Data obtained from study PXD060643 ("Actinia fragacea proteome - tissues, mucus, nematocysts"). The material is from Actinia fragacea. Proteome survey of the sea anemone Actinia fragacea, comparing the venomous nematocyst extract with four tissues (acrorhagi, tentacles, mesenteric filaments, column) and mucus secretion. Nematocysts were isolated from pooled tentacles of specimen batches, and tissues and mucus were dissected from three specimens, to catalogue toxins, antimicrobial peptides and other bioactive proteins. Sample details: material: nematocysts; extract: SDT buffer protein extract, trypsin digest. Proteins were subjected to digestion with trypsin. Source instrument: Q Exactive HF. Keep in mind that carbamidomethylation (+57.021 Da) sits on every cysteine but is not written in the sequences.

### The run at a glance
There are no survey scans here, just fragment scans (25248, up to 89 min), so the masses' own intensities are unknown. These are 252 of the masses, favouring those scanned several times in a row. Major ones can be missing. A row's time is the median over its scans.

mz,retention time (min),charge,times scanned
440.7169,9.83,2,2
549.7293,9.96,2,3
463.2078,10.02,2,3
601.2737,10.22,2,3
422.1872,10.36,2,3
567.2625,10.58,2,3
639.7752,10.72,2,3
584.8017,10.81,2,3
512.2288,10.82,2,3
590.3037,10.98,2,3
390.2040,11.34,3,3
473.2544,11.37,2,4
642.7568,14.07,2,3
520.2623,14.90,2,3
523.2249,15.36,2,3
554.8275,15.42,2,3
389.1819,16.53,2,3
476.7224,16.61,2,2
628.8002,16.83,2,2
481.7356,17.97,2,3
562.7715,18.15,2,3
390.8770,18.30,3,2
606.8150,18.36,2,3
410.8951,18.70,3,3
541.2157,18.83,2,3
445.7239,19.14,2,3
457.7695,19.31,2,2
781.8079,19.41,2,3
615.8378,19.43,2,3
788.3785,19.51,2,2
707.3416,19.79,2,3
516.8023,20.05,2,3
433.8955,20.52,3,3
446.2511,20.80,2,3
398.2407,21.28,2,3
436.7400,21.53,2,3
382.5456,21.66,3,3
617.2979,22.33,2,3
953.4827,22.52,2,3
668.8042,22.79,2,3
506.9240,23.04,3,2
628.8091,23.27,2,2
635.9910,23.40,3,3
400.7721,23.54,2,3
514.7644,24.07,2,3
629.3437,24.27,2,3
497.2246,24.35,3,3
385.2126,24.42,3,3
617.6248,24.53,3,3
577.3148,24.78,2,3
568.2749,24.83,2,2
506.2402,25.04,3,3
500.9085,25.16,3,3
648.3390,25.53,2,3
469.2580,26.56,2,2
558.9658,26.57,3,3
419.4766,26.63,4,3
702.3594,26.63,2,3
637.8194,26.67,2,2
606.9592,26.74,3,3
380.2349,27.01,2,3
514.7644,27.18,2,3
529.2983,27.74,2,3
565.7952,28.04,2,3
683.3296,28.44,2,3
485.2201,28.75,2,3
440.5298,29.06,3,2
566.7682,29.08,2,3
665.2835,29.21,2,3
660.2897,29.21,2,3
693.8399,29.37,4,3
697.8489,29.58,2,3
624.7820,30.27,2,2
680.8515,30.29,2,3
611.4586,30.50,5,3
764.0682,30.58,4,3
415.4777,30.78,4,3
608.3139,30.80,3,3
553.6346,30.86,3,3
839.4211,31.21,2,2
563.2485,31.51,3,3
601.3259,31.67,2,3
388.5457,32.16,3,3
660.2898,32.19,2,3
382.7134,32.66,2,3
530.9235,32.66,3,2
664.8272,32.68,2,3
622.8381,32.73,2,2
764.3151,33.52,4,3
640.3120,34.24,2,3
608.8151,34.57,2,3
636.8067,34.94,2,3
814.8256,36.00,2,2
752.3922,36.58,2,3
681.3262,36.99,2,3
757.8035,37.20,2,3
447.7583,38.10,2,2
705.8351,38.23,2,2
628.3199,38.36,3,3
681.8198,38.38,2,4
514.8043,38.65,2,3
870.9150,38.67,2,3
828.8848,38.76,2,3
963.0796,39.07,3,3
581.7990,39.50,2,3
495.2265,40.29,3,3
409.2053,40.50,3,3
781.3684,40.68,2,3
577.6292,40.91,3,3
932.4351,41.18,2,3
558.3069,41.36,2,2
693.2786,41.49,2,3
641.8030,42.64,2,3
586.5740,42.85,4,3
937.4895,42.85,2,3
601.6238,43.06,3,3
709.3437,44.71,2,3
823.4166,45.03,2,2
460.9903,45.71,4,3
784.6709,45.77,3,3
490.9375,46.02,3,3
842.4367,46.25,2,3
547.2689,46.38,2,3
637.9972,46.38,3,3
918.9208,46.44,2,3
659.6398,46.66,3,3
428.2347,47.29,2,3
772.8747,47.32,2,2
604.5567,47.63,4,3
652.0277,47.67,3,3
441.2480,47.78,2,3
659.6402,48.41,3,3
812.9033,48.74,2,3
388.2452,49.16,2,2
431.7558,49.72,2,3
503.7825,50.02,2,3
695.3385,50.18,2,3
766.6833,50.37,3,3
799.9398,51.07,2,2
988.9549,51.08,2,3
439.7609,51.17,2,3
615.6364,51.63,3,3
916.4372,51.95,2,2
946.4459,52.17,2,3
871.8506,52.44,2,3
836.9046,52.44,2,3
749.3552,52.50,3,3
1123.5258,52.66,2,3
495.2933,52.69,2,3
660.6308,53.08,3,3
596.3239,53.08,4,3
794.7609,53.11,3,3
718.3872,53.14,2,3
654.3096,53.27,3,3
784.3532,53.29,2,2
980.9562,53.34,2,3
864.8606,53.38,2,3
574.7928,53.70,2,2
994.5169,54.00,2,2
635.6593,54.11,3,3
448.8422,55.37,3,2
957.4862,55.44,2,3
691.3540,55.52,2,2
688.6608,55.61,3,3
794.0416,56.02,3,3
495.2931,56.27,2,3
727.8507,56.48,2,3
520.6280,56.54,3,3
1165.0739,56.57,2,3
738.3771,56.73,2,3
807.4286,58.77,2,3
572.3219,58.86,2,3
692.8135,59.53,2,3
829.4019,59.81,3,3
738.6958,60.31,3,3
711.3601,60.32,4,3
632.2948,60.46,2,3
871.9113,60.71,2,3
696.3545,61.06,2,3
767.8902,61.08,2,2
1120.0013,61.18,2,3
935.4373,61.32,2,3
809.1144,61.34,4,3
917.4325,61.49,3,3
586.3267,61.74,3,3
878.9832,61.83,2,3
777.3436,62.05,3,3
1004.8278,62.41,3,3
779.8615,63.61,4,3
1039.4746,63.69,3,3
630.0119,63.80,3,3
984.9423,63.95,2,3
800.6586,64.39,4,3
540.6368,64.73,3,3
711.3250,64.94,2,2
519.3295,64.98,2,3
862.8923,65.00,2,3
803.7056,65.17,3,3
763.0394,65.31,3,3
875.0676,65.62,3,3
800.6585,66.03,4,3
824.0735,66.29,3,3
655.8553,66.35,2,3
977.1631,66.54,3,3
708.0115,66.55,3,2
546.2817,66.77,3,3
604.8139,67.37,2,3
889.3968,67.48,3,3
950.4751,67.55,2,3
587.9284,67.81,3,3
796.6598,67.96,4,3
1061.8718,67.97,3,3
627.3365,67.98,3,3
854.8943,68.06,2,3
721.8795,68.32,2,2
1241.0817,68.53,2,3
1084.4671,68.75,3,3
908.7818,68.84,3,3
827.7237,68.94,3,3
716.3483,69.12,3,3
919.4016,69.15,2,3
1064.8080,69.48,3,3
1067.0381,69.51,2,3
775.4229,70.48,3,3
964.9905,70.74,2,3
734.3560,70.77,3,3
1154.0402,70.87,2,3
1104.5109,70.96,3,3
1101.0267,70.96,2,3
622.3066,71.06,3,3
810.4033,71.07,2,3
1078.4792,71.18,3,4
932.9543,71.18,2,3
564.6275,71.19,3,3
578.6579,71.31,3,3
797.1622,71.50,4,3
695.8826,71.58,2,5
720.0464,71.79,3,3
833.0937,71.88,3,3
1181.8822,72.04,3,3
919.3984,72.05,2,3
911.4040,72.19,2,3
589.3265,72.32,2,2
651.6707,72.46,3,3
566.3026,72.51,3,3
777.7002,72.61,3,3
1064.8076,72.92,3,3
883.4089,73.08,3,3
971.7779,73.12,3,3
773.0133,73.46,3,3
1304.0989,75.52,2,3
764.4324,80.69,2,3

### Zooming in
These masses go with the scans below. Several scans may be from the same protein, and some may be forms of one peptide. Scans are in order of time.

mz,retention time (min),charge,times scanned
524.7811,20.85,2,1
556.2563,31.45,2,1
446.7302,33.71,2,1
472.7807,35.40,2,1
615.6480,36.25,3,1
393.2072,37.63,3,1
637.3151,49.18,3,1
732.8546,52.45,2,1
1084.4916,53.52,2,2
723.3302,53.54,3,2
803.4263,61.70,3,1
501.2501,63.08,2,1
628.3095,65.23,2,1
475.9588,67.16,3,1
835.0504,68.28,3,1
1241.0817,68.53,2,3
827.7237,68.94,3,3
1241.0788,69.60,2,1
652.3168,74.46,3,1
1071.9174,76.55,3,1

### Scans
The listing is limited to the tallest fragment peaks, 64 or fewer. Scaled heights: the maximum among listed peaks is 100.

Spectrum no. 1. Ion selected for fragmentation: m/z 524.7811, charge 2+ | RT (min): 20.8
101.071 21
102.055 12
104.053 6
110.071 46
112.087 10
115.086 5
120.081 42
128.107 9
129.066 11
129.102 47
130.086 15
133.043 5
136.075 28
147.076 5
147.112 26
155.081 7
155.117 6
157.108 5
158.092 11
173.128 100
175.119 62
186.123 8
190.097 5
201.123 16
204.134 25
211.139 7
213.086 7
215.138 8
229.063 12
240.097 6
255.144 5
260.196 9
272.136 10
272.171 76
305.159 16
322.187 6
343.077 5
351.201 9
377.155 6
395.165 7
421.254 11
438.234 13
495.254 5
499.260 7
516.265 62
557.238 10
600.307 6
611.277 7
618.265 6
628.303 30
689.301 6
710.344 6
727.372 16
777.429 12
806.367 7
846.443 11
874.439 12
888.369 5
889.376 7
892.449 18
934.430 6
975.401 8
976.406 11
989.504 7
Top hit: RDVQEVFR
ID confidence: almost certain, 99%
Peak labels:
- immonium Q, 101.07
- immonium E, 102.06
- immonium R-NH3, 112.09
- immonium F, 120.08
- y1-H2O, 157.11
- y1-NH3, 158.09
- y1, 175.12
- b2, 272.14
- y2-NH3, 305.16
- y2, 322.19
- y3, 421.25
- b4, 499.26
- precursor-NH3(2+), 516.27
- a5, 600.31
- b5-NH3, 611.28
- b5, 628.30
- b6-NH3, 710.34
- b6, 727.37
- y6, 777.43
- a7, 846.44
- b7, 874.44
- y7, 892.45

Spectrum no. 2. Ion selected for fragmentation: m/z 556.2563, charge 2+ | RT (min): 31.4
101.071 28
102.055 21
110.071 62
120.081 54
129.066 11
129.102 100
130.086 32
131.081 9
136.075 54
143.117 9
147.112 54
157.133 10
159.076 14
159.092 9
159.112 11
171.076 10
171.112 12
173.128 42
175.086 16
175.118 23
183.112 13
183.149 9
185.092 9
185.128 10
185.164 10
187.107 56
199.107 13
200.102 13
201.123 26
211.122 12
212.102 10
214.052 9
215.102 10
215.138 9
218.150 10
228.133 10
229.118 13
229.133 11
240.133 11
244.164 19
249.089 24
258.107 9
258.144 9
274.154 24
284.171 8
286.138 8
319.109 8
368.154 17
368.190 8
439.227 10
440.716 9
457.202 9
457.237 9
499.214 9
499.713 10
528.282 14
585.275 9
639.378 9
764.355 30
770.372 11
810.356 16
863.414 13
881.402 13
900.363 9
Top hit: TM(+15.99)VPDEFTR
ID confidence: less likely, 25%
Peak labels:
- immonium E, 102.06
- immonium F, 120.08
- y1, 175.12
- b2-CH4SO, 185.09
- b2, 249.09
- y6, 764.36
- y7, 863.41

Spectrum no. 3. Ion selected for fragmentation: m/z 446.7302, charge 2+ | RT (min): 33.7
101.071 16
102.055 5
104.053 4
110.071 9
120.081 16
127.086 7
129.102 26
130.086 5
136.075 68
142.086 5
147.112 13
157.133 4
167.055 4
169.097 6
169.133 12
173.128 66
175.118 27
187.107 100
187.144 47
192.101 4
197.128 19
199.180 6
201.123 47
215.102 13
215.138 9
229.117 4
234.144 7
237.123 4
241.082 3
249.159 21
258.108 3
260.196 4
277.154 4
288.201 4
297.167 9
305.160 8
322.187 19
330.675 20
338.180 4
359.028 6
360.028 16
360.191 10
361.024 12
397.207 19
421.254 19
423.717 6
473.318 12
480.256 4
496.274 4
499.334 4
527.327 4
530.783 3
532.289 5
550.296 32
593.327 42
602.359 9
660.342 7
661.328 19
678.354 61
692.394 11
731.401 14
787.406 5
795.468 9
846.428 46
Against scan 1, the neutral mass is about 156.10 Da lighter. Recurring here: that scan's y1, y2 and y3.
Top hit: DVQEVFR
ID confidence: almost certain, 99%
Peak labels:
- immonium Q, 101.07
- immonium E, 102.06
- immonium F, 120.08
- y1, 175.12
- a2, 187.11
- b2, 215.10
- y2-NH3, 305.16
- y2, 322.19
- y5-H2O(2+), 330.68
- y3, 421.25
- y4-H2O, 532.29
- y4, 550.30
- y5-H2O, 660.34
- y5-NH3, 661.33
- y5, 678.35

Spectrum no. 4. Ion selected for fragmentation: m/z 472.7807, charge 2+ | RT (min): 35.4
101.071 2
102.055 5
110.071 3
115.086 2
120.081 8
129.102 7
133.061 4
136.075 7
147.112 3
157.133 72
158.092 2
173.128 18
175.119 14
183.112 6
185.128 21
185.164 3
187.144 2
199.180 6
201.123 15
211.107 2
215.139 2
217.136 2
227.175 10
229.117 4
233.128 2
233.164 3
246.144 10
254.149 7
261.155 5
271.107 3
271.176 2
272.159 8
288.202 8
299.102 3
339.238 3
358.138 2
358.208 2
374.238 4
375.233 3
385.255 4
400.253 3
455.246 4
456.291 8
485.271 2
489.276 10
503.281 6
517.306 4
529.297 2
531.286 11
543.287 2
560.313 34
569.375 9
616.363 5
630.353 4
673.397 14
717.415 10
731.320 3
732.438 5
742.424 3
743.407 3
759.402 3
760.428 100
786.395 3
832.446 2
Top hit: AISLANSIR
ID confidence: almost certain, 99%
Peak labels:
- a2, 157.13
- y1-NH3, 158.09
- IS-CO internal, 173.13
- y1, 175.12
- IS-H2O internal, 183.11
- b2, 185.13
- IS internal, 201.12
- b3-H2O, 254.15
- y2-NH3, 271.18
- b3, 272.16
- y2, 288.20
- y3-NH3, 358.21
- y3, 375.23
- y4, 489.28
- y5-NH3, 543.29
- y5, 560.31
- y6, 673.40
- y7-H2O, 742.42
- y7-NH3, 743.41
- y7, 760.43

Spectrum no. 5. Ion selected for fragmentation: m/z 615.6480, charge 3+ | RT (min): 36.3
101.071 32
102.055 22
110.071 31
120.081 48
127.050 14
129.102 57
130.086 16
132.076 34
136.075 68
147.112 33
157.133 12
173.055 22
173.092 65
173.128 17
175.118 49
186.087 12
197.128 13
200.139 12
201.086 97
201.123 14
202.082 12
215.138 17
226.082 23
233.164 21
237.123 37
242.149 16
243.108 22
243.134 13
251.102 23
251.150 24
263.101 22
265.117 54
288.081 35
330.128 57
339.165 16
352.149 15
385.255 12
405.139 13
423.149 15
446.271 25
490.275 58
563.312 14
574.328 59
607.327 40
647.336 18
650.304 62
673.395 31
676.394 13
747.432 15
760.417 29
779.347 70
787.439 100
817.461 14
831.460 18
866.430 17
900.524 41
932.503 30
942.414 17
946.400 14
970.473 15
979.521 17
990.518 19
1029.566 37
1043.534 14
Top hit: NQQVDSLQTAIENEKK
ID confidence: highly likely, 90%
Peak labels:
- immonium Q, 101.07
- immonium E, 102.06
- y1-H2O, 129.10
- y1-NH3, 130.09
- y1, 147.11
- b2-NH3, 226.08
- b2, 243.11
- y5, 647.34
- y6, 760.42
- y7, 831.46
- y8, 932.50
- y9-NH3, 1043.53
Likely interfering peptide: GDDYECPFAR (2+, m/z 615.25): b2 173.06, y1 175.12, b3 288.08, y4 490.28, y5 650.30, y6 779.35, y7 942.41

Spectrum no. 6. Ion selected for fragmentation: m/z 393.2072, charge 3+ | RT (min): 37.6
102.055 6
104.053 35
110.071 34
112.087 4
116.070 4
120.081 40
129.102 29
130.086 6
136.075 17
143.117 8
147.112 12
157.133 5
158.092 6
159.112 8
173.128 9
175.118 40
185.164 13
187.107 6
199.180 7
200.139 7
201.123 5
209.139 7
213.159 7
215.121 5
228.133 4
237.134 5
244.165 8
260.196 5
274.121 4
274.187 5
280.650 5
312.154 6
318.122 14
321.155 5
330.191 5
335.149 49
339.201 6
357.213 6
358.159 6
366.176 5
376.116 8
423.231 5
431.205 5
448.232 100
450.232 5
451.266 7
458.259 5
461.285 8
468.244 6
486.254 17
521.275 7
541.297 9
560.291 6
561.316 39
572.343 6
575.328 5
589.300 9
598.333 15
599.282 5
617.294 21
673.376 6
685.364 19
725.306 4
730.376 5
Top hit: KLDEMLLCR
ID confidence: almost certain, 99%
Peak labels:
- immonium E, 102.06
- immonium M, 104.05
- immonium R-NH3, 112.09
- y1-NH3, 158.09
- y1, 175.12
- LC internal, 274.12
- y2-NH3, 318.12
- y2, 335.15
- b3-H2O, 339.20
- b3, 357.21
- LDE internal, 358.16
- DEM internal, 376.12
- y3-NH3, 431.21
- y3, 448.23
- a4, 458.26
- b4-H2O, 468.24
- b4, 486.25
- y4, 561.32
- a5, 589.30
- b5-H2O, 599.28
- b5, 617.29
- b6, 730.38

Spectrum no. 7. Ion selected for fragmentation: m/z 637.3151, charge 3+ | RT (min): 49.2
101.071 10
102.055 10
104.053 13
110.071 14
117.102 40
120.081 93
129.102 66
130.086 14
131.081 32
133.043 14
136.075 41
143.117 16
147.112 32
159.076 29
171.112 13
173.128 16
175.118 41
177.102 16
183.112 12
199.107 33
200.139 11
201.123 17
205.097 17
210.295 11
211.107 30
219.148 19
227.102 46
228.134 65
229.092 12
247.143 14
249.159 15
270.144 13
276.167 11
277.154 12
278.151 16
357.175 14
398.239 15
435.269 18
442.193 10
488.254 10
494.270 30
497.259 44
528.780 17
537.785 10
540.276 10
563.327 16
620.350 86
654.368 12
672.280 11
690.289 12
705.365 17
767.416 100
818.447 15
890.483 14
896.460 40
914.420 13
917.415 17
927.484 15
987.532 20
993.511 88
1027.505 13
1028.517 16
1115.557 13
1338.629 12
Top hit: VQESKDETPEFGQFLR
ID confidence: almost certain, 99%
Peak labels:
- immonium Q, 101.07
- immonium E, 102.06
- immonium F, 120.08
- TP-CO internal, 171.11
- y1, 175.12
- FG-CO internal, 177.10
- TP internal, 199.11
- a2, 200.14
- FG internal, 205.10
- b2-NH3, 211.11
- PE internal, 227.10
- b2, 228.13
- b3, 357.18
- y3, 435.27
- y8-H2O(2+), 488.25
- y8(2+), 497.26
- y4, 563.33
- y5, 620.35
- y6, 767.42
- y7, 896.46
- b8, 917.42
- y8, 993.51
- y11, 1338.63

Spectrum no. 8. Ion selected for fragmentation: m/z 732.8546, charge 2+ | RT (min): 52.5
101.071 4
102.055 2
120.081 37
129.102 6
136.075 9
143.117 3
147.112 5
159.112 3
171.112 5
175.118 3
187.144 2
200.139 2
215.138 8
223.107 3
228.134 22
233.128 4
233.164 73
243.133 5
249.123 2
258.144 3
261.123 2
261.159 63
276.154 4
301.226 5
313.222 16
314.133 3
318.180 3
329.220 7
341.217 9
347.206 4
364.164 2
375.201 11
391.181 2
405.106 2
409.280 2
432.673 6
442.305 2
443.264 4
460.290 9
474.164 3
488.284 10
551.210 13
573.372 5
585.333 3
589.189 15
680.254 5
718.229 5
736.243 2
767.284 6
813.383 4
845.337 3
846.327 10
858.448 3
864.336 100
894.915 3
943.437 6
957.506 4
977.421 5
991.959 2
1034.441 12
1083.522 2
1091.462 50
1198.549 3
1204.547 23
Top hit: LFIGGLPSECDEK
ID confidence: almost certain, 99%
Peak labels:
- immonium E, 102.06
- immonium F, 120.08
- y1-H2O, 129.10
- IG-CO internal, 143.12
- y1, 147.11
- IG internal, 171.11
- IGG internal, 228.13
- a2, 233.16
- y2-H2O, 258.14
- b2, 261.16
- y2, 276.15
- PSE internal, 314.13
- FIG internal, 318.18
- IGGL internal, 341.22
- FIGG internal, 375.20
- y3, 391.18
- ECD internal, 405.11
- y7(2+), 432.67
- a5, 460.29
- PSEC internal, 474.16
- b5, 488.28
- y4, 551.21
- PSECD internal, 589.19
- y5, 680.25
- PSECDE internal, 718.23
- y6, 767.28
- y7-H2O, 846.33
- y7, 864.34
- y8, 977.42
- y9, 1034.44
- y10, 1091.46
- y11, 1204.55

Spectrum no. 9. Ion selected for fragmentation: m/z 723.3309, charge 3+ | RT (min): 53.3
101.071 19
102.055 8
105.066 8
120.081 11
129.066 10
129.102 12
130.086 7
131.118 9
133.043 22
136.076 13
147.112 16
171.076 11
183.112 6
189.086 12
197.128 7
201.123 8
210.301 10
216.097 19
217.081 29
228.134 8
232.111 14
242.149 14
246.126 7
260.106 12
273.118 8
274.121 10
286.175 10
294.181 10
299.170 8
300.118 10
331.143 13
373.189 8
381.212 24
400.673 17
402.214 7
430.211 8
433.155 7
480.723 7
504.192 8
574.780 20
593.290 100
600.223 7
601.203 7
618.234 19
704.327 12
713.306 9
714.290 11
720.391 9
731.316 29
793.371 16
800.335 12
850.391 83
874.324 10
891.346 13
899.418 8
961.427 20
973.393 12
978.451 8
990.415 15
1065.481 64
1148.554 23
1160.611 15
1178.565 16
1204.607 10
Top hit: TDTDANICVISQGAEPDSFK
ID confidence: almost certain, 99%
Peak labels:
- immonium Q, 101.07
- immonium E, 102.06
- immonium F, 120.08
- GA internal, 129.07
- y1-H2O, 129.10
- y1-NH3, 130.09
- immonium C(cam), 133.04
- y1, 147.11
- IS-H2O internal, 183.11
- a2, 189.09
- IS internal, 201.12
- SQ internal, 216.10
- b2, 217.08
- NI internal, 228.13
- CV-CO internal, 232.11
- IC-CO internal, 246.13
- CV internal, 260.11
- SQG internal, 273.12
- IC internal, 274.12
- y2, 294.18
- ANI internal, 299.17
- b3-H2O, 300.12
- ICV internal, 373.19
- y3, 381.21
- b4, 433.16
- y9-H2O(2+), 480.72
- b5, 504.19
- y5, 593.29
- b6-H2O, 600.22
- b6-NH3, 601.20
- b6, 618.23
- y6-H2O, 704.33
- b7-H2O, 713.31
- b7-NH3, 714.29
- b7, 731.32
- y7, 793.37
- y8, 850.39
- b8-NH3, 874.32
- b8, 891.35
- y9-NH3, 961.43
- b9-NH3, 973.39
- y9, 978.45
- b9, 990.42
- y10, 1065.48
- y11, 1178.57

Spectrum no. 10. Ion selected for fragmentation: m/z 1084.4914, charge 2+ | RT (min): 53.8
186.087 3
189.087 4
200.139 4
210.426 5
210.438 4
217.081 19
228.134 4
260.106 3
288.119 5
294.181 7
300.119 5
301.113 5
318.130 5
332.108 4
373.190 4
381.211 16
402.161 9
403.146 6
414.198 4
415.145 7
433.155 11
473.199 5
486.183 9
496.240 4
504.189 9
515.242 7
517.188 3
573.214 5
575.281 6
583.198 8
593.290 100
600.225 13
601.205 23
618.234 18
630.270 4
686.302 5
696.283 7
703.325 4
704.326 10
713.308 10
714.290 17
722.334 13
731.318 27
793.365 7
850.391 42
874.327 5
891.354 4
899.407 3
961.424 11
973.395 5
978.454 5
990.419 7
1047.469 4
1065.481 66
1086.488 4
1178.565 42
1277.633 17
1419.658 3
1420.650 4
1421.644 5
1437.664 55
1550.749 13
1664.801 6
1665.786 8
Same neutral mass as scan 9, in a different charge state. Shared peaks include that scan's y2, y3, y5, y7, y8, y9, y10 and y11.
Top hit: TDTDANICVISQGAEPDSFK
ID confidence: almost certain, 99%
Peak labels:
- AN internal, 186.09
- a2, 189.09
- NI-CO internal, 200.14
- b2, 217.08
- NI internal, 228.13
- CV internal, 260.11
- TDA internal, 288.12
- y2, 294.18
- b3-H2O, 300.12
- DAN internal, 301.11
- b3, 318.13
- DTD internal, 332.11
- ICV internal, 373.19
- y3, 381.21
- TDAN internal, 402.16
- DTDA internal, 403.15
- DANI internal, 414.20
- b4-H2O, 415.15
- b4, 433.16
- b5-H2O, 486.18
- y4, 496.24
- b5, 504.19
- y5-H2O, 575.28
- y5, 593.29
- b6-H2O, 600.23
- b6-NH3, 601.21
- b6, 618.23
- a7, 703.33
- y6-H2O, 704.33
- b7-H2O, 713.31
- b7-NH3, 714.29
- y6, 722.33
- b7, 731.32
- y7, 793.37
- y8, 850.39
- b8-NH3, 874.33
- b8, 891.35
- y9-NH3, 961.42
- b9-NH3, 973.40
- y9, 978.45
- b9, 990.42
- y10-H2O, 1047.47
- y10, 1065.48
- y11, 1178.57
- y12, 1277.63
- y13-H2O, 1419.66
- y13-NH3, 1420.65
- y13-NH3 iso1, 1421.64
- y13, 1437.66
- y14, 1550.75
- y15, 1664.80

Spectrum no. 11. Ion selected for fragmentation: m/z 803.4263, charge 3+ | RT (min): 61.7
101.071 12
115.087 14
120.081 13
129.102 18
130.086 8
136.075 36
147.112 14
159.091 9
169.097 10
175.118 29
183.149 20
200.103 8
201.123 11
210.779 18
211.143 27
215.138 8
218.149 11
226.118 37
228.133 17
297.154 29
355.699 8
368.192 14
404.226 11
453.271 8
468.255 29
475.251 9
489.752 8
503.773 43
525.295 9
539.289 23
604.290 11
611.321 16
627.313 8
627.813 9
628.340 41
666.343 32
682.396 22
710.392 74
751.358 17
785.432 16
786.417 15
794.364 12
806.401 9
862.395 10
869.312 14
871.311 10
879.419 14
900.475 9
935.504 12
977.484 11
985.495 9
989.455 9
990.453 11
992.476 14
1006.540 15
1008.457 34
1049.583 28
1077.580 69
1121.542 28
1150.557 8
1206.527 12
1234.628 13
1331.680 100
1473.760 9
Top hit: VGRPSNVPQAAPLIEQFEQEAK
ID confidence: almost certain, 99%
Peak labels:
- immonium Q, 101.07
- immonium F, 120.08
- a2, 129.10
- y1-NH3, 130.09
- y1, 147.11
- AP internal, 169.10
- PL-CO internal, 183.15
- QA internal, 200.10
- y2-NH3, 201.12
- PL internal, 211.14
- y2, 218.15
- PQ internal, 226.12
- PQA internal, 297.15
- b7(2+), 355.70
- PQAA internal, 368.19
- b8(2+), 404.23
- PLIE internal, 453.27
- b9(2+), 468.26
- y4, 475.25
- b10(2+), 503.77
- b11(2+), 539.29
- y5, 604.29
- b6, 611.32
- y11(2+), 666.34
- a7, 682.40
- b7, 710.39
- y6, 751.36
- y7-NH3, 862.40
- y7, 879.42
- b9, 935.50
- y8-H2O, 990.45
- b10, 1006.54
- y8, 1008.46
- a11, 1049.58
- b11, 1077.58
- y9, 1121.54
- y10, 1234.63
- y11, 1331.68
- y13, 1473.76

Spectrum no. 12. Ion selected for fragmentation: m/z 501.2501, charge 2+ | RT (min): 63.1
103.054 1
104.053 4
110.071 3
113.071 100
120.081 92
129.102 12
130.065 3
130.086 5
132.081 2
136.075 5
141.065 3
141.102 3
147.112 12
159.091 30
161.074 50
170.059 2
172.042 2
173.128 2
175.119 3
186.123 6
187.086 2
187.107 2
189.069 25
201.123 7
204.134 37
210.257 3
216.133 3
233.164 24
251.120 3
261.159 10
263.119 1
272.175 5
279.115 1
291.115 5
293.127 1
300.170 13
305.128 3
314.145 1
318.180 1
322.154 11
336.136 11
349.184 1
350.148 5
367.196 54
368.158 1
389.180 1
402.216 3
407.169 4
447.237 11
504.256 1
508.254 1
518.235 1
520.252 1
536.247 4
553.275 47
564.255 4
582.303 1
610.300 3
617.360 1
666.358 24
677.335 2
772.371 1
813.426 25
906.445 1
Top hit: GMFLWYGK
ID confidence: almost certain, 99%
Peak labels:
- immonium M, 104.05
- immonium F, 120.08
- y1-H2O, 129.10
- y1-NH3, 130.09
- immonium Y, 136.08
- y1, 147.11
- immonium W, 159.09
- a2, 161.07
- y2-H2O, 186.12
- y2-NH3, 187.11
- b2, 189.07
- y2, 204.13
- FL-CO internal, 233.16
- MF-CO internal, 251.12
- FL internal, 261.16
- LW-CO internal, 272.18
- MF internal, 279.12
- LW internal, 300.17
- WY-CO internal, 322.15
- b3, 336.14
- y3-H2O, 349.18
- WY internal, 350.15
- y3, 367.20
- WYG internal, 407.17
- FLW internal, 447.24
- LWYG internal, 520.25
- y4-NH3, 536.25
- y4, 553.28
- FLWY internal, 610.30
- y5, 666.36
- y6, 813.43

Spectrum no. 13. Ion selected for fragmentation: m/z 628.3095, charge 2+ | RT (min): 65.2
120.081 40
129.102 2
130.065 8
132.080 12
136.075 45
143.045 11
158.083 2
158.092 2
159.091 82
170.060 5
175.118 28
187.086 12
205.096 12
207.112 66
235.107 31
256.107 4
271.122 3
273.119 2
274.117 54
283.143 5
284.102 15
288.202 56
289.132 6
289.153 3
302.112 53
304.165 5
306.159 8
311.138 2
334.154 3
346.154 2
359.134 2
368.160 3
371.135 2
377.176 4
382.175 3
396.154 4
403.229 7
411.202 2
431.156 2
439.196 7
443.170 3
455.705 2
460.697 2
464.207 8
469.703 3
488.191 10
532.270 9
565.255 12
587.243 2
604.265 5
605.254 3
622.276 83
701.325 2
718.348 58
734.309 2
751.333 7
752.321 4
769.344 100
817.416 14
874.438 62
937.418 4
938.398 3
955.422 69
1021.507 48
Top hit: AYFGVWED(+14.02)VR
ID confidence: more likely than not, 80%
Peak labels:
- immonium F, 120.08
- immonium Y, 136.08
- y1-NH3, 158.09
- immonium W, 159.09
- y1, 175.12
- FG internal, 205.10
- a2, 207.11
- b2, 235.11
- YF-CO internal, 283.14
- FGV internal, 304.17
- YF internal, 311.14
- YFG internal, 368.16
- b3, 382.18
- y3, 403.23
- a4, 411.20
- b4, 439.20
- y4, 532.27
- y5-NH3, 701.33
- y5, 718.35
- y6, 817.42
- y7, 874.44
- y8, 1021.51

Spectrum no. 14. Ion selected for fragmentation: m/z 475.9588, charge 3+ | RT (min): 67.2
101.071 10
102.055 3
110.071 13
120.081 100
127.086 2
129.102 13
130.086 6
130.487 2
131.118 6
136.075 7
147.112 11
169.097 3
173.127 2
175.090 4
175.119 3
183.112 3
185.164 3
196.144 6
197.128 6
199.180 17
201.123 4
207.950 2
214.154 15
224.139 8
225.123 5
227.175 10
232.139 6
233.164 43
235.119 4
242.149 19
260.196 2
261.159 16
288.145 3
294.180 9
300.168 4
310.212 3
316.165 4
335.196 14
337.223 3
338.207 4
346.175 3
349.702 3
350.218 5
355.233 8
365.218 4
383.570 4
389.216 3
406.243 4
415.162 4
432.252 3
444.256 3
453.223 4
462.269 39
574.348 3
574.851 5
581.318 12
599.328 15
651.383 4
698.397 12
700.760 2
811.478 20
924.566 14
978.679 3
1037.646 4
Top hit: FLQLILVHPAFK
ID confidence: almost certain, 99%
Peak labels:
- immonium Q, 101.07
- immonium H, 110.07
- immonium F, 120.08
- y1-H2O, 129.10
- y1-NH3, 130.09
- y1, 147.11
- PA internal, 169.10
- y3(2+), 183.11
- LI-CO internal, 199.18
- LQ-CO internal, 214.15
- LI internal, 227.18
- a2, 233.16
- HP internal, 235.12
- LQ internal, 242.15
- b2, 261.16
- y2, 294.18
- y5(2+), 300.17
- PAF internal, 316.17
- y6(2+), 349.70
- LVH internal, 350.22
- LQL internal, 355.23
- y3, 365.22
- b3, 389.22
- y7(2+), 406.24
- y4-H2O, 444.26
- HPAF internal, 453.22
- y4, 462.27
- y5, 599.33
- y6, 698.40
- y7, 811.48
- y8, 924.57
- y9, 1037.65

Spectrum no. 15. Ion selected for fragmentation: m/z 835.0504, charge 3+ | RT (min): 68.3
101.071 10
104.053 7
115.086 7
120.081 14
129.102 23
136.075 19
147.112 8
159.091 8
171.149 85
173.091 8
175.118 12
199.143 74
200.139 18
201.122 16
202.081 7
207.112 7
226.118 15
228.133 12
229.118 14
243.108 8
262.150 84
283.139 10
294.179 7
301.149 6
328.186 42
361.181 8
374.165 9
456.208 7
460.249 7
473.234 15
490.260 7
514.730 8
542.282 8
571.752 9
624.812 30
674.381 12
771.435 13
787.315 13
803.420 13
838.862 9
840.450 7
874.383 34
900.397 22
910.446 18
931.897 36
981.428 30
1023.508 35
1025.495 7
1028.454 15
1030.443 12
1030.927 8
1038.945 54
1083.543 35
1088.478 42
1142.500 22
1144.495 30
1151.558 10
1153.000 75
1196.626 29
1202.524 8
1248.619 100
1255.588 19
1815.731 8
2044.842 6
Top hit: VVEVDVDASNLNSNDCFILDSR and a sodium ion in place of a proton (+21.982 Da), position not fixed by the fragments
ID confidence: highly likely, 90%
Peak labels:
- immonium F, 120.08
- a2, 171.15
- y1, 175.12
- b2, 199.14
- NL-CO internal, 200.14
- VE-CO internal, 201.12
- SN internal, 202.08
- NL internal, 228.13
- VE internal, 229.12
- y2, 262.15
- b3, 328.19
- y4-NH3, 473.23
- y4, 490.26
- b5, 542.28
- y14(2+), 838.86
- y15(2+), 874.38
- y7, 910.45
- y16(2+), 931.90
- y17(2+), 981.43
- y18(2+), 1038.95
- y19(2+), 1088.48
- y20-NH3(2+), 1144.50
- y20(2+), 1153.00
- y21(2+), 1202.52

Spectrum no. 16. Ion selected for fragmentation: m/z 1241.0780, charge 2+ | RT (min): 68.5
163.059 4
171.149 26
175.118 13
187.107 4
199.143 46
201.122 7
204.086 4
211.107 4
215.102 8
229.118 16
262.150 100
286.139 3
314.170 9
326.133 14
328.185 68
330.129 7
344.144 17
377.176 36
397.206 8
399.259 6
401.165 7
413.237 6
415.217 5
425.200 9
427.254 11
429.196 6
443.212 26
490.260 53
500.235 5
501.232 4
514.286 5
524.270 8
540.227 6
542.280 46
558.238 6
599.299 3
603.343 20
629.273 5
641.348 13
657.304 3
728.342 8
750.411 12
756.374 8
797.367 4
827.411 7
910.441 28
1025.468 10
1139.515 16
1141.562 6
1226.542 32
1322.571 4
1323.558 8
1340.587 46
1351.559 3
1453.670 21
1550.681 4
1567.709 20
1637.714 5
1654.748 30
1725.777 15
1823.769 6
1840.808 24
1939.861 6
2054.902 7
Compared with scan 15, this peptide measures about 21.99 Da lighter. The peaks in common include that scan's b2, b3, b5, y1, y2, y4 and y7.
Top hit: VVEVDVDASNLNSNDCFILDSR
ID confidence: almost certain, 99%
Peak labels:
- a2, 171.15
- y1, 175.12
- VD-CO internal, 187.11
- b2, 199.14
- VE-CO internal, 201.12
- VE-H2O internal, 211.11
- VD internal, 215.10
- VE internal, 229.12
- y2, 262.15
- VDA internal, 286.14
- VDV internal, 314.17
- EVD-H2O internal, 326.13
- b3, 328.19
- DVD internal, 330.13
- EVD internal, 344.14
- y3, 377.18
- a4, 399.26
- DVDA internal, 401.17
- b4, 427.25
- VDVD internal, 429.20
- VEVD internal, 443.21
- y4, 490.26
- a5, 514.29
- b5-H2O, 524.27
- b5, 542.28
- y5, 603.34
- b6, 641.35
- y6, 750.41
- b7, 756.37
- b8, 827.41
- y7, 910.44
- y8, 1025.47
- y9, 1139.52
- b11, 1141.56
- y10, 1226.54
- y11-H2O, 1322.57
- y11-NH3, 1323.56
- y11, 1340.59
- y12, 1453.67
- y13-NH3, 1550.68
- y13, 1567.71
- y14-NH3, 1637.71
- y14, 1654.75
- y15, 1725.78
- y16-NH3, 1823.77
- y16, 1840.81
- y17, 1939.86
- y18, 2054.90

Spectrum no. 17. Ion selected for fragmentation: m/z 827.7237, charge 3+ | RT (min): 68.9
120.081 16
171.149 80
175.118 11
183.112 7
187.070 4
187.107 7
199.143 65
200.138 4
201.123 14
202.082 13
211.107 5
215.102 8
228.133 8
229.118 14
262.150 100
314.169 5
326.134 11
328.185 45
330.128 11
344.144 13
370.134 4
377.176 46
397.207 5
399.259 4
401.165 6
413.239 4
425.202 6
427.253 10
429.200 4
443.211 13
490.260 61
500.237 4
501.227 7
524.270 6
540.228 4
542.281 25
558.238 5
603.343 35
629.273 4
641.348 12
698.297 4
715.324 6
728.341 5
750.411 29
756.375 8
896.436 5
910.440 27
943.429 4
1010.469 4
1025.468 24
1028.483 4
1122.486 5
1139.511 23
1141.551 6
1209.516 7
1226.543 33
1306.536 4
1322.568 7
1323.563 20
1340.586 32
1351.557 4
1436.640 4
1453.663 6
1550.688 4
The same neutral mass as scan 16, at another charge and at about the same time. The peaks in common include scan 16's y5, y6, y7, y8, y9, y10, y11 and y12.
Top hit: VVEVDVDASNLNSNDCFILDSR
ID confidence: almost certain, 99%
Peak labels:
- immonium F, 120.08
- a2, 171.15
- y1, 175.12
- DA internal, 187.07
- VD-CO internal, 187.11
- b2, 199.14
- NL-CO internal, 200.14
- VE-CO internal, 201.12
- SN internal, 202.08
- VE-H2O internal, 211.11
- VD internal, 215.10
- NL internal, 228.13
- VE internal, 229.12
- y2, 262.15
- VDV internal, 314.17
- EVD-H2O internal, 326.13
- b3, 328.19
- DVD internal, 330.13
- EVD internal, 344.14
- y3, 377.18
- a4, 399.26
- DVDA internal, 401.17
- b4, 427.25
- VEVD internal, 443.21
- y4, 490.26
- b5-H2O, 524.27
- b5, 542.28
- y5, 603.34
- b6, 641.35
- y6, 750.41
- b7, 756.38
- b9-H2O, 896.44
- y7, 910.44
- b10-H2O, 1010.47
- y8, 1025.47
- b10, 1028.48
- y9-NH3, 1122.49
- y9, 1139.51
- y10-NH3, 1209.52
- y10, 1226.54
- y11-H2O, 1322.57
- y11-NH3, 1323.56
- y11, 1340.59
- y12-NH3, 1436.64
- y12, 1453.66
- y13-NH3, 1550.69

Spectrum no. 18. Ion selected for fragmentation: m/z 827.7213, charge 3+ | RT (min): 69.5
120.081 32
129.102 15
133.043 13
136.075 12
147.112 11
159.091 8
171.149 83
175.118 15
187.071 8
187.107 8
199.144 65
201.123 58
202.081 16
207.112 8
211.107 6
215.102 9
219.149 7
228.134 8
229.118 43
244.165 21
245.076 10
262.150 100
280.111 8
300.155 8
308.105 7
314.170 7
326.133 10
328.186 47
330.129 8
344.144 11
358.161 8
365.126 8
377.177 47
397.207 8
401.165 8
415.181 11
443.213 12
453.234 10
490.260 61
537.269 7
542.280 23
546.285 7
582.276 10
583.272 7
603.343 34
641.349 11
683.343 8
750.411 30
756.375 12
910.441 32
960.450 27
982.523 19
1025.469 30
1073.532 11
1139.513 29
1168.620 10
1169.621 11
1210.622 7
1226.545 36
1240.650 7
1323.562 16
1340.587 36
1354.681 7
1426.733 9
The same neutral mass as scan 16, in a different charge state. Shared peaks include that scan's y4, y5, y6, y7, y8, y9, y10 and y11.
Top hit: VVEVDVDASNLNSNDCFILDSR
ID confidence: almost certain, 99%
Peak labels:
- immonium F, 120.08
- immonium C(cam), 133.04
- a2, 171.15
- y1, 175.12
- DA internal, 187.07
- VD-CO internal, 187.11
- b2, 199.14
- SN internal, 202.08
- VD internal, 215.10
- NL internal, 228.13
- y2, 262.15
- CF-CO internal, 280.11
- CF internal, 308.11
- VDV internal, 314.17
- EVD-H2O internal, 326.13
- b3, 328.19
- DVD internal, 330.13
- EVD internal, 344.14
- y3, 377.18
- DVDA internal, 401.17
- VEVD internal, 443.21
- y4, 490.26
- b5, 542.28
- y5, 603.34
- b6, 641.35
- y6, 750.41
- b7, 756.38
- y7, 910.44
- y8, 1025.47
- y9, 1139.51
- y10, 1226.55
- y11-NH3, 1323.56
- y11, 1340.59
Likely interfering peptide: DIADASVYEVYALPK (2+, m/z 827.42): y1 147.11, b2 229.12, y2 244.17, b3 300.16, b4 415.18, y8 982.52, y10 1168.62, y12 1354.68

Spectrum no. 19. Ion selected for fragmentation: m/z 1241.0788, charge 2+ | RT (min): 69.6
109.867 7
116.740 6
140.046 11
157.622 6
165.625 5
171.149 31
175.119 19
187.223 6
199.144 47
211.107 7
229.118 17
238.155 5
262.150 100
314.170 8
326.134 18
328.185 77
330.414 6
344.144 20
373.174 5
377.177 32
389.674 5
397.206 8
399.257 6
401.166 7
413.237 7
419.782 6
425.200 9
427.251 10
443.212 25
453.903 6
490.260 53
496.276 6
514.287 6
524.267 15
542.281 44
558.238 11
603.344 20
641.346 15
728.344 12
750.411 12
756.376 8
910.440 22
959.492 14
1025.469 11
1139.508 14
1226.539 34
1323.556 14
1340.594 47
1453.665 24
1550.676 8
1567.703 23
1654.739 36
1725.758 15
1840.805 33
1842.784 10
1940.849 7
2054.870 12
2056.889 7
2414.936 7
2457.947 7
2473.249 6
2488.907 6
Same neutral mass as scan 18, at another charge and at about the same time. Shared peaks include that scan's y4, y5, y6, y7, y8, y9, y10 and y11.
Top hit: VVEVDVDASNLNSNDCFILDSR
ID confidence: almost certain, 99%
Peak labels:
- a2, 171.15
- y1, 175.12
- b2, 199.14
- VE-H2O internal, 211.11
- VE internal, 229.12
- y2, 262.15
- VDV internal, 314.17
- EVD-H2O internal, 326.13
- b3, 328.19
- EVD internal, 344.14
- y3, 377.18
- a4, 399.26
- DVDA internal, 401.17
- b4, 427.25
- VEVD internal, 443.21
- y4, 490.26
- a5, 514.29
- b5-H2O, 524.27
- b5, 542.28
- y5, 603.34
- b6, 641.35
- y6, 750.41
- b7, 756.38
- y7, 910.44
- y8, 1025.47
- y9, 1139.51
- y10, 1226.54
- y11-NH3, 1323.56
- y11, 1340.59
- y12, 1453.67
- y13-NH3, 1550.68
- y13, 1567.70
- y14, 1654.74
- y15, 1725.76
- y16, 1840.81

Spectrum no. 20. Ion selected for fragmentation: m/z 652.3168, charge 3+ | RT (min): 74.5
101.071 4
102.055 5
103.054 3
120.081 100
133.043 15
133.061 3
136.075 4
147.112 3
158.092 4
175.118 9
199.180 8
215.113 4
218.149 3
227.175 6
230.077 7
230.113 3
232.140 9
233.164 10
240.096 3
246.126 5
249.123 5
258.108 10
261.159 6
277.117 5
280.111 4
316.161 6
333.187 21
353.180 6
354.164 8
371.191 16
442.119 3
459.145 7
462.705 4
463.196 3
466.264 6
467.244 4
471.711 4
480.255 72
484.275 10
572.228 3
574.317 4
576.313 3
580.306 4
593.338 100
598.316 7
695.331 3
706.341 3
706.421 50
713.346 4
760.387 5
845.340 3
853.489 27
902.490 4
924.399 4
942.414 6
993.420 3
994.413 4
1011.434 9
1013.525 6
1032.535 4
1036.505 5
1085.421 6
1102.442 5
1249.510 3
Top hit: QELLNDNDCFILFTGR
ID confidence: almost certain, 99%
Peak labels:
- a1, 101.07
- immonium E, 102.06
- immonium F, 120.08
- immonium C(cam), 133.04
- y1-NH3, 158.09
- y1, 175.12
- LL-CO internal, 199.18
- y2-NH3, 215.11
- LL internal, 227.18
- ND internal, 230.08
- a2, 230.11
- y2, 232.14
- FI-CO internal, 233.16
- b2-H2O, 240.10
- FT internal, 249.12
- b2, 258.11
- FI internal, 261.16
- y3-NH3, 316.16
- y3, 333.19
- b3-H2O, 353.18
- b3-NH3, 354.16
- b3, 371.19
- NDND internal, 459.15
- b4-H2O, 466.26
- b4-NH3, 467.24
- y4, 480.26
- b4, 484.28
- y5-NH3, 576.31
- b5-H2O, 580.31
- y5, 593.34
- b5, 598.32
- b6-H2O, 695.33
- y6, 706.42
- b6, 713.35
- y7, 853.49
- b8-H2O, 924.40
- b8, 942.41
- y8, 1013.53
- b9-NH3, 1085.42
- b9, 1102.44
- b10, 1249.51

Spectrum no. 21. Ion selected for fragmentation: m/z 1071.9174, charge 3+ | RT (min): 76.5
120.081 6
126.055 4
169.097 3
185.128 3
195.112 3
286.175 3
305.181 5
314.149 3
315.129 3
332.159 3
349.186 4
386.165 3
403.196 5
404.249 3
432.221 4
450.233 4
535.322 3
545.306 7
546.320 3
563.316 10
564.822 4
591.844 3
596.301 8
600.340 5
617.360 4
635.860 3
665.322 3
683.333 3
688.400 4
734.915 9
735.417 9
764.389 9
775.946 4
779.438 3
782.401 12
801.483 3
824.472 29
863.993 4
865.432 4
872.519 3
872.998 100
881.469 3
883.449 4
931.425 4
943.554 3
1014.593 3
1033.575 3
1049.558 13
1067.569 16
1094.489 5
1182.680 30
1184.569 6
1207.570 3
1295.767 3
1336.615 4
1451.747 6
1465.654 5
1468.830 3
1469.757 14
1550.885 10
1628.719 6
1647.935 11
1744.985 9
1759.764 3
Top hit: AITPPSSGGLSVPSFAPPPGTLPAAAALAAAAVSAK
ID confidence: almost certain, 99%
Peak labels:
- immonium F, 120.08
- AP internal, 169.10
- b2, 185.13
- PP internal, 195.11
- b3, 286.18
- y3, 305.18
- PSF-H2O internal, 314.15
- PSF internal, 332.16
- PPPG internal, 349.19
- PSSGG internal, 386.17
- PSFA internal, 403.20
- y4, 404.25
- PPPGT internal, 450.23
- y6, 546.32
- PPPGTL internal, 563.32
- y14(2+), 591.84
- y7, 617.36
- y8, 688.40
- y18(2+), 775.95
- y9, 801.48
- y19(2+), 824.47
- y20-H2O(2+), 863.99
- y10, 872.52
- y20(2+), 873.00
- b10, 881.47
- y11, 943.55
- y12, 1014.59
- b12-H2O, 1049.56
- b12, 1067.57
- y14, 1182.68
- y15, 1295.77
- b16-H2O, 1451.75
- b16, 1469.76
- y18, 1550.89
- y19, 1647.94
- y20, 1744.99

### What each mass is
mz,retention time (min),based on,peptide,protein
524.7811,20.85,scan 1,RDVQEVFR,RNA helicase (A0A6P8IRB1)
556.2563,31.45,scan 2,TM(+15.99)VPDEFTR (only a guess),"Sorting nexin-5-like (A0A6P8IP58), if the peptide is right"
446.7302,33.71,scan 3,DVQEVFR,RNA helicase (A0A6P8IRB1)
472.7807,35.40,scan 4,AISLANSIR,Adseverin-like (A0A6P8I6H3)
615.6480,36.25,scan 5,NQQVDSLQTAIENEKK,ATP synthase subunit b (A0A6P8HAR8)
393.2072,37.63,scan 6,KLDEMLLCR,ATP synthase subunit b (A0A6P8HAR8)
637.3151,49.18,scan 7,VQESKDETPEFGQFLR,ATP synthase subunit b (A0A6P8HAR8)
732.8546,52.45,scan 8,LFIGGLPSECDEK,"RNA-binding motif protein, X chromosome-like (A0A6P8I4P2)"
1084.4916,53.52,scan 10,TDTDANICVISQGAEPDSFK,Adseverin-like (A0A6P8I6H3)
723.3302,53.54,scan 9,TDTDANICVISQGAEPDSFK,Adseverin-like (A0A6P8I6H3)
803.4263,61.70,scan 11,VGRPSNVPQAAPLIEQFEQEAK,Poly(U)-binding-splicing factor PUF60-like isoform X1 (A0A6P8JGD9)
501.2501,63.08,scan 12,GMFLWYGK,Adseverin-like (A0A6P8I6H3)
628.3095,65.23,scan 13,AYFGVWED(+14.02)VR (uncertain),"Adseverin-like (A0A6P8I6H3), if the peptide is right"
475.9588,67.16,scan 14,FLQLILVHPAFK,Sorting nexin-5-like (A0A6P8IP58)
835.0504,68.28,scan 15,"VVEVDVDASNLNSNDCFILDSR, carrying a sodium ion in place of a proton (+21.982 Da) at an undetermined site",Adseverin-like (A0A6P8I6H3)
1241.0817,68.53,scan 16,VVEVDVDASNLNSNDCFILDSR,Adseverin-like (A0A6P8I6H3)
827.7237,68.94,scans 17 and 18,VVEVDVDASNLNSNDCFILDSR,Adseverin-like (A0A6P8I6H3)
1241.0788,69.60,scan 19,VVEVDVDASNLNSNDCFILDSR,Adseverin-like (A0A6P8I6H3)
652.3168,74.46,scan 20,QELLNDNDCFILFTGR,Adseverin-like (A0A6P8I6H3)
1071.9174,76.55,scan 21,AITPPSSGGLSVPSFAPPPGTLPAAAALAAAAVSAK,Poly(U)-binding-splicing factor PUF60-like isoform X1 (A0A6P8JGD9)

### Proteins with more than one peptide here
- Scans 1 and 3: 2 peptides of RNA helicase (LOC116303995, A0A6P8IRB1, Actinia tenebrosa). These scans cover residues 211-218 of its 430 residues.
- Scans 4, 9, 10, 12, 15, 16, 17, 18, 19 and 20: 5 peptides of Adseverin-like (LOC116296709, A0A6P8I6H3, Actinia tenebrosa). These scans cover residues 197-205, 289-304, 549-570, 572-579 and 716-735 of its 836 residues. Scan 13 may belong here too.
- Scans 5, 6 and 7: 3 peptides of ATP synthase subunit b (LOC116289909, A0A6P8HAR8, Actinia tenebrosa). These scans cover residues 37-52 and 131-154 of its 241 residues.
- Scans 11 and 21: 2 peptides of Poly(U)-binding-splicing factor PUF60-like isoform X1 (LOC116308966, A0A6P8JGD9, Actinia tenebrosa). These scans cover residues 225-246 and 325-360 of its 614 residues.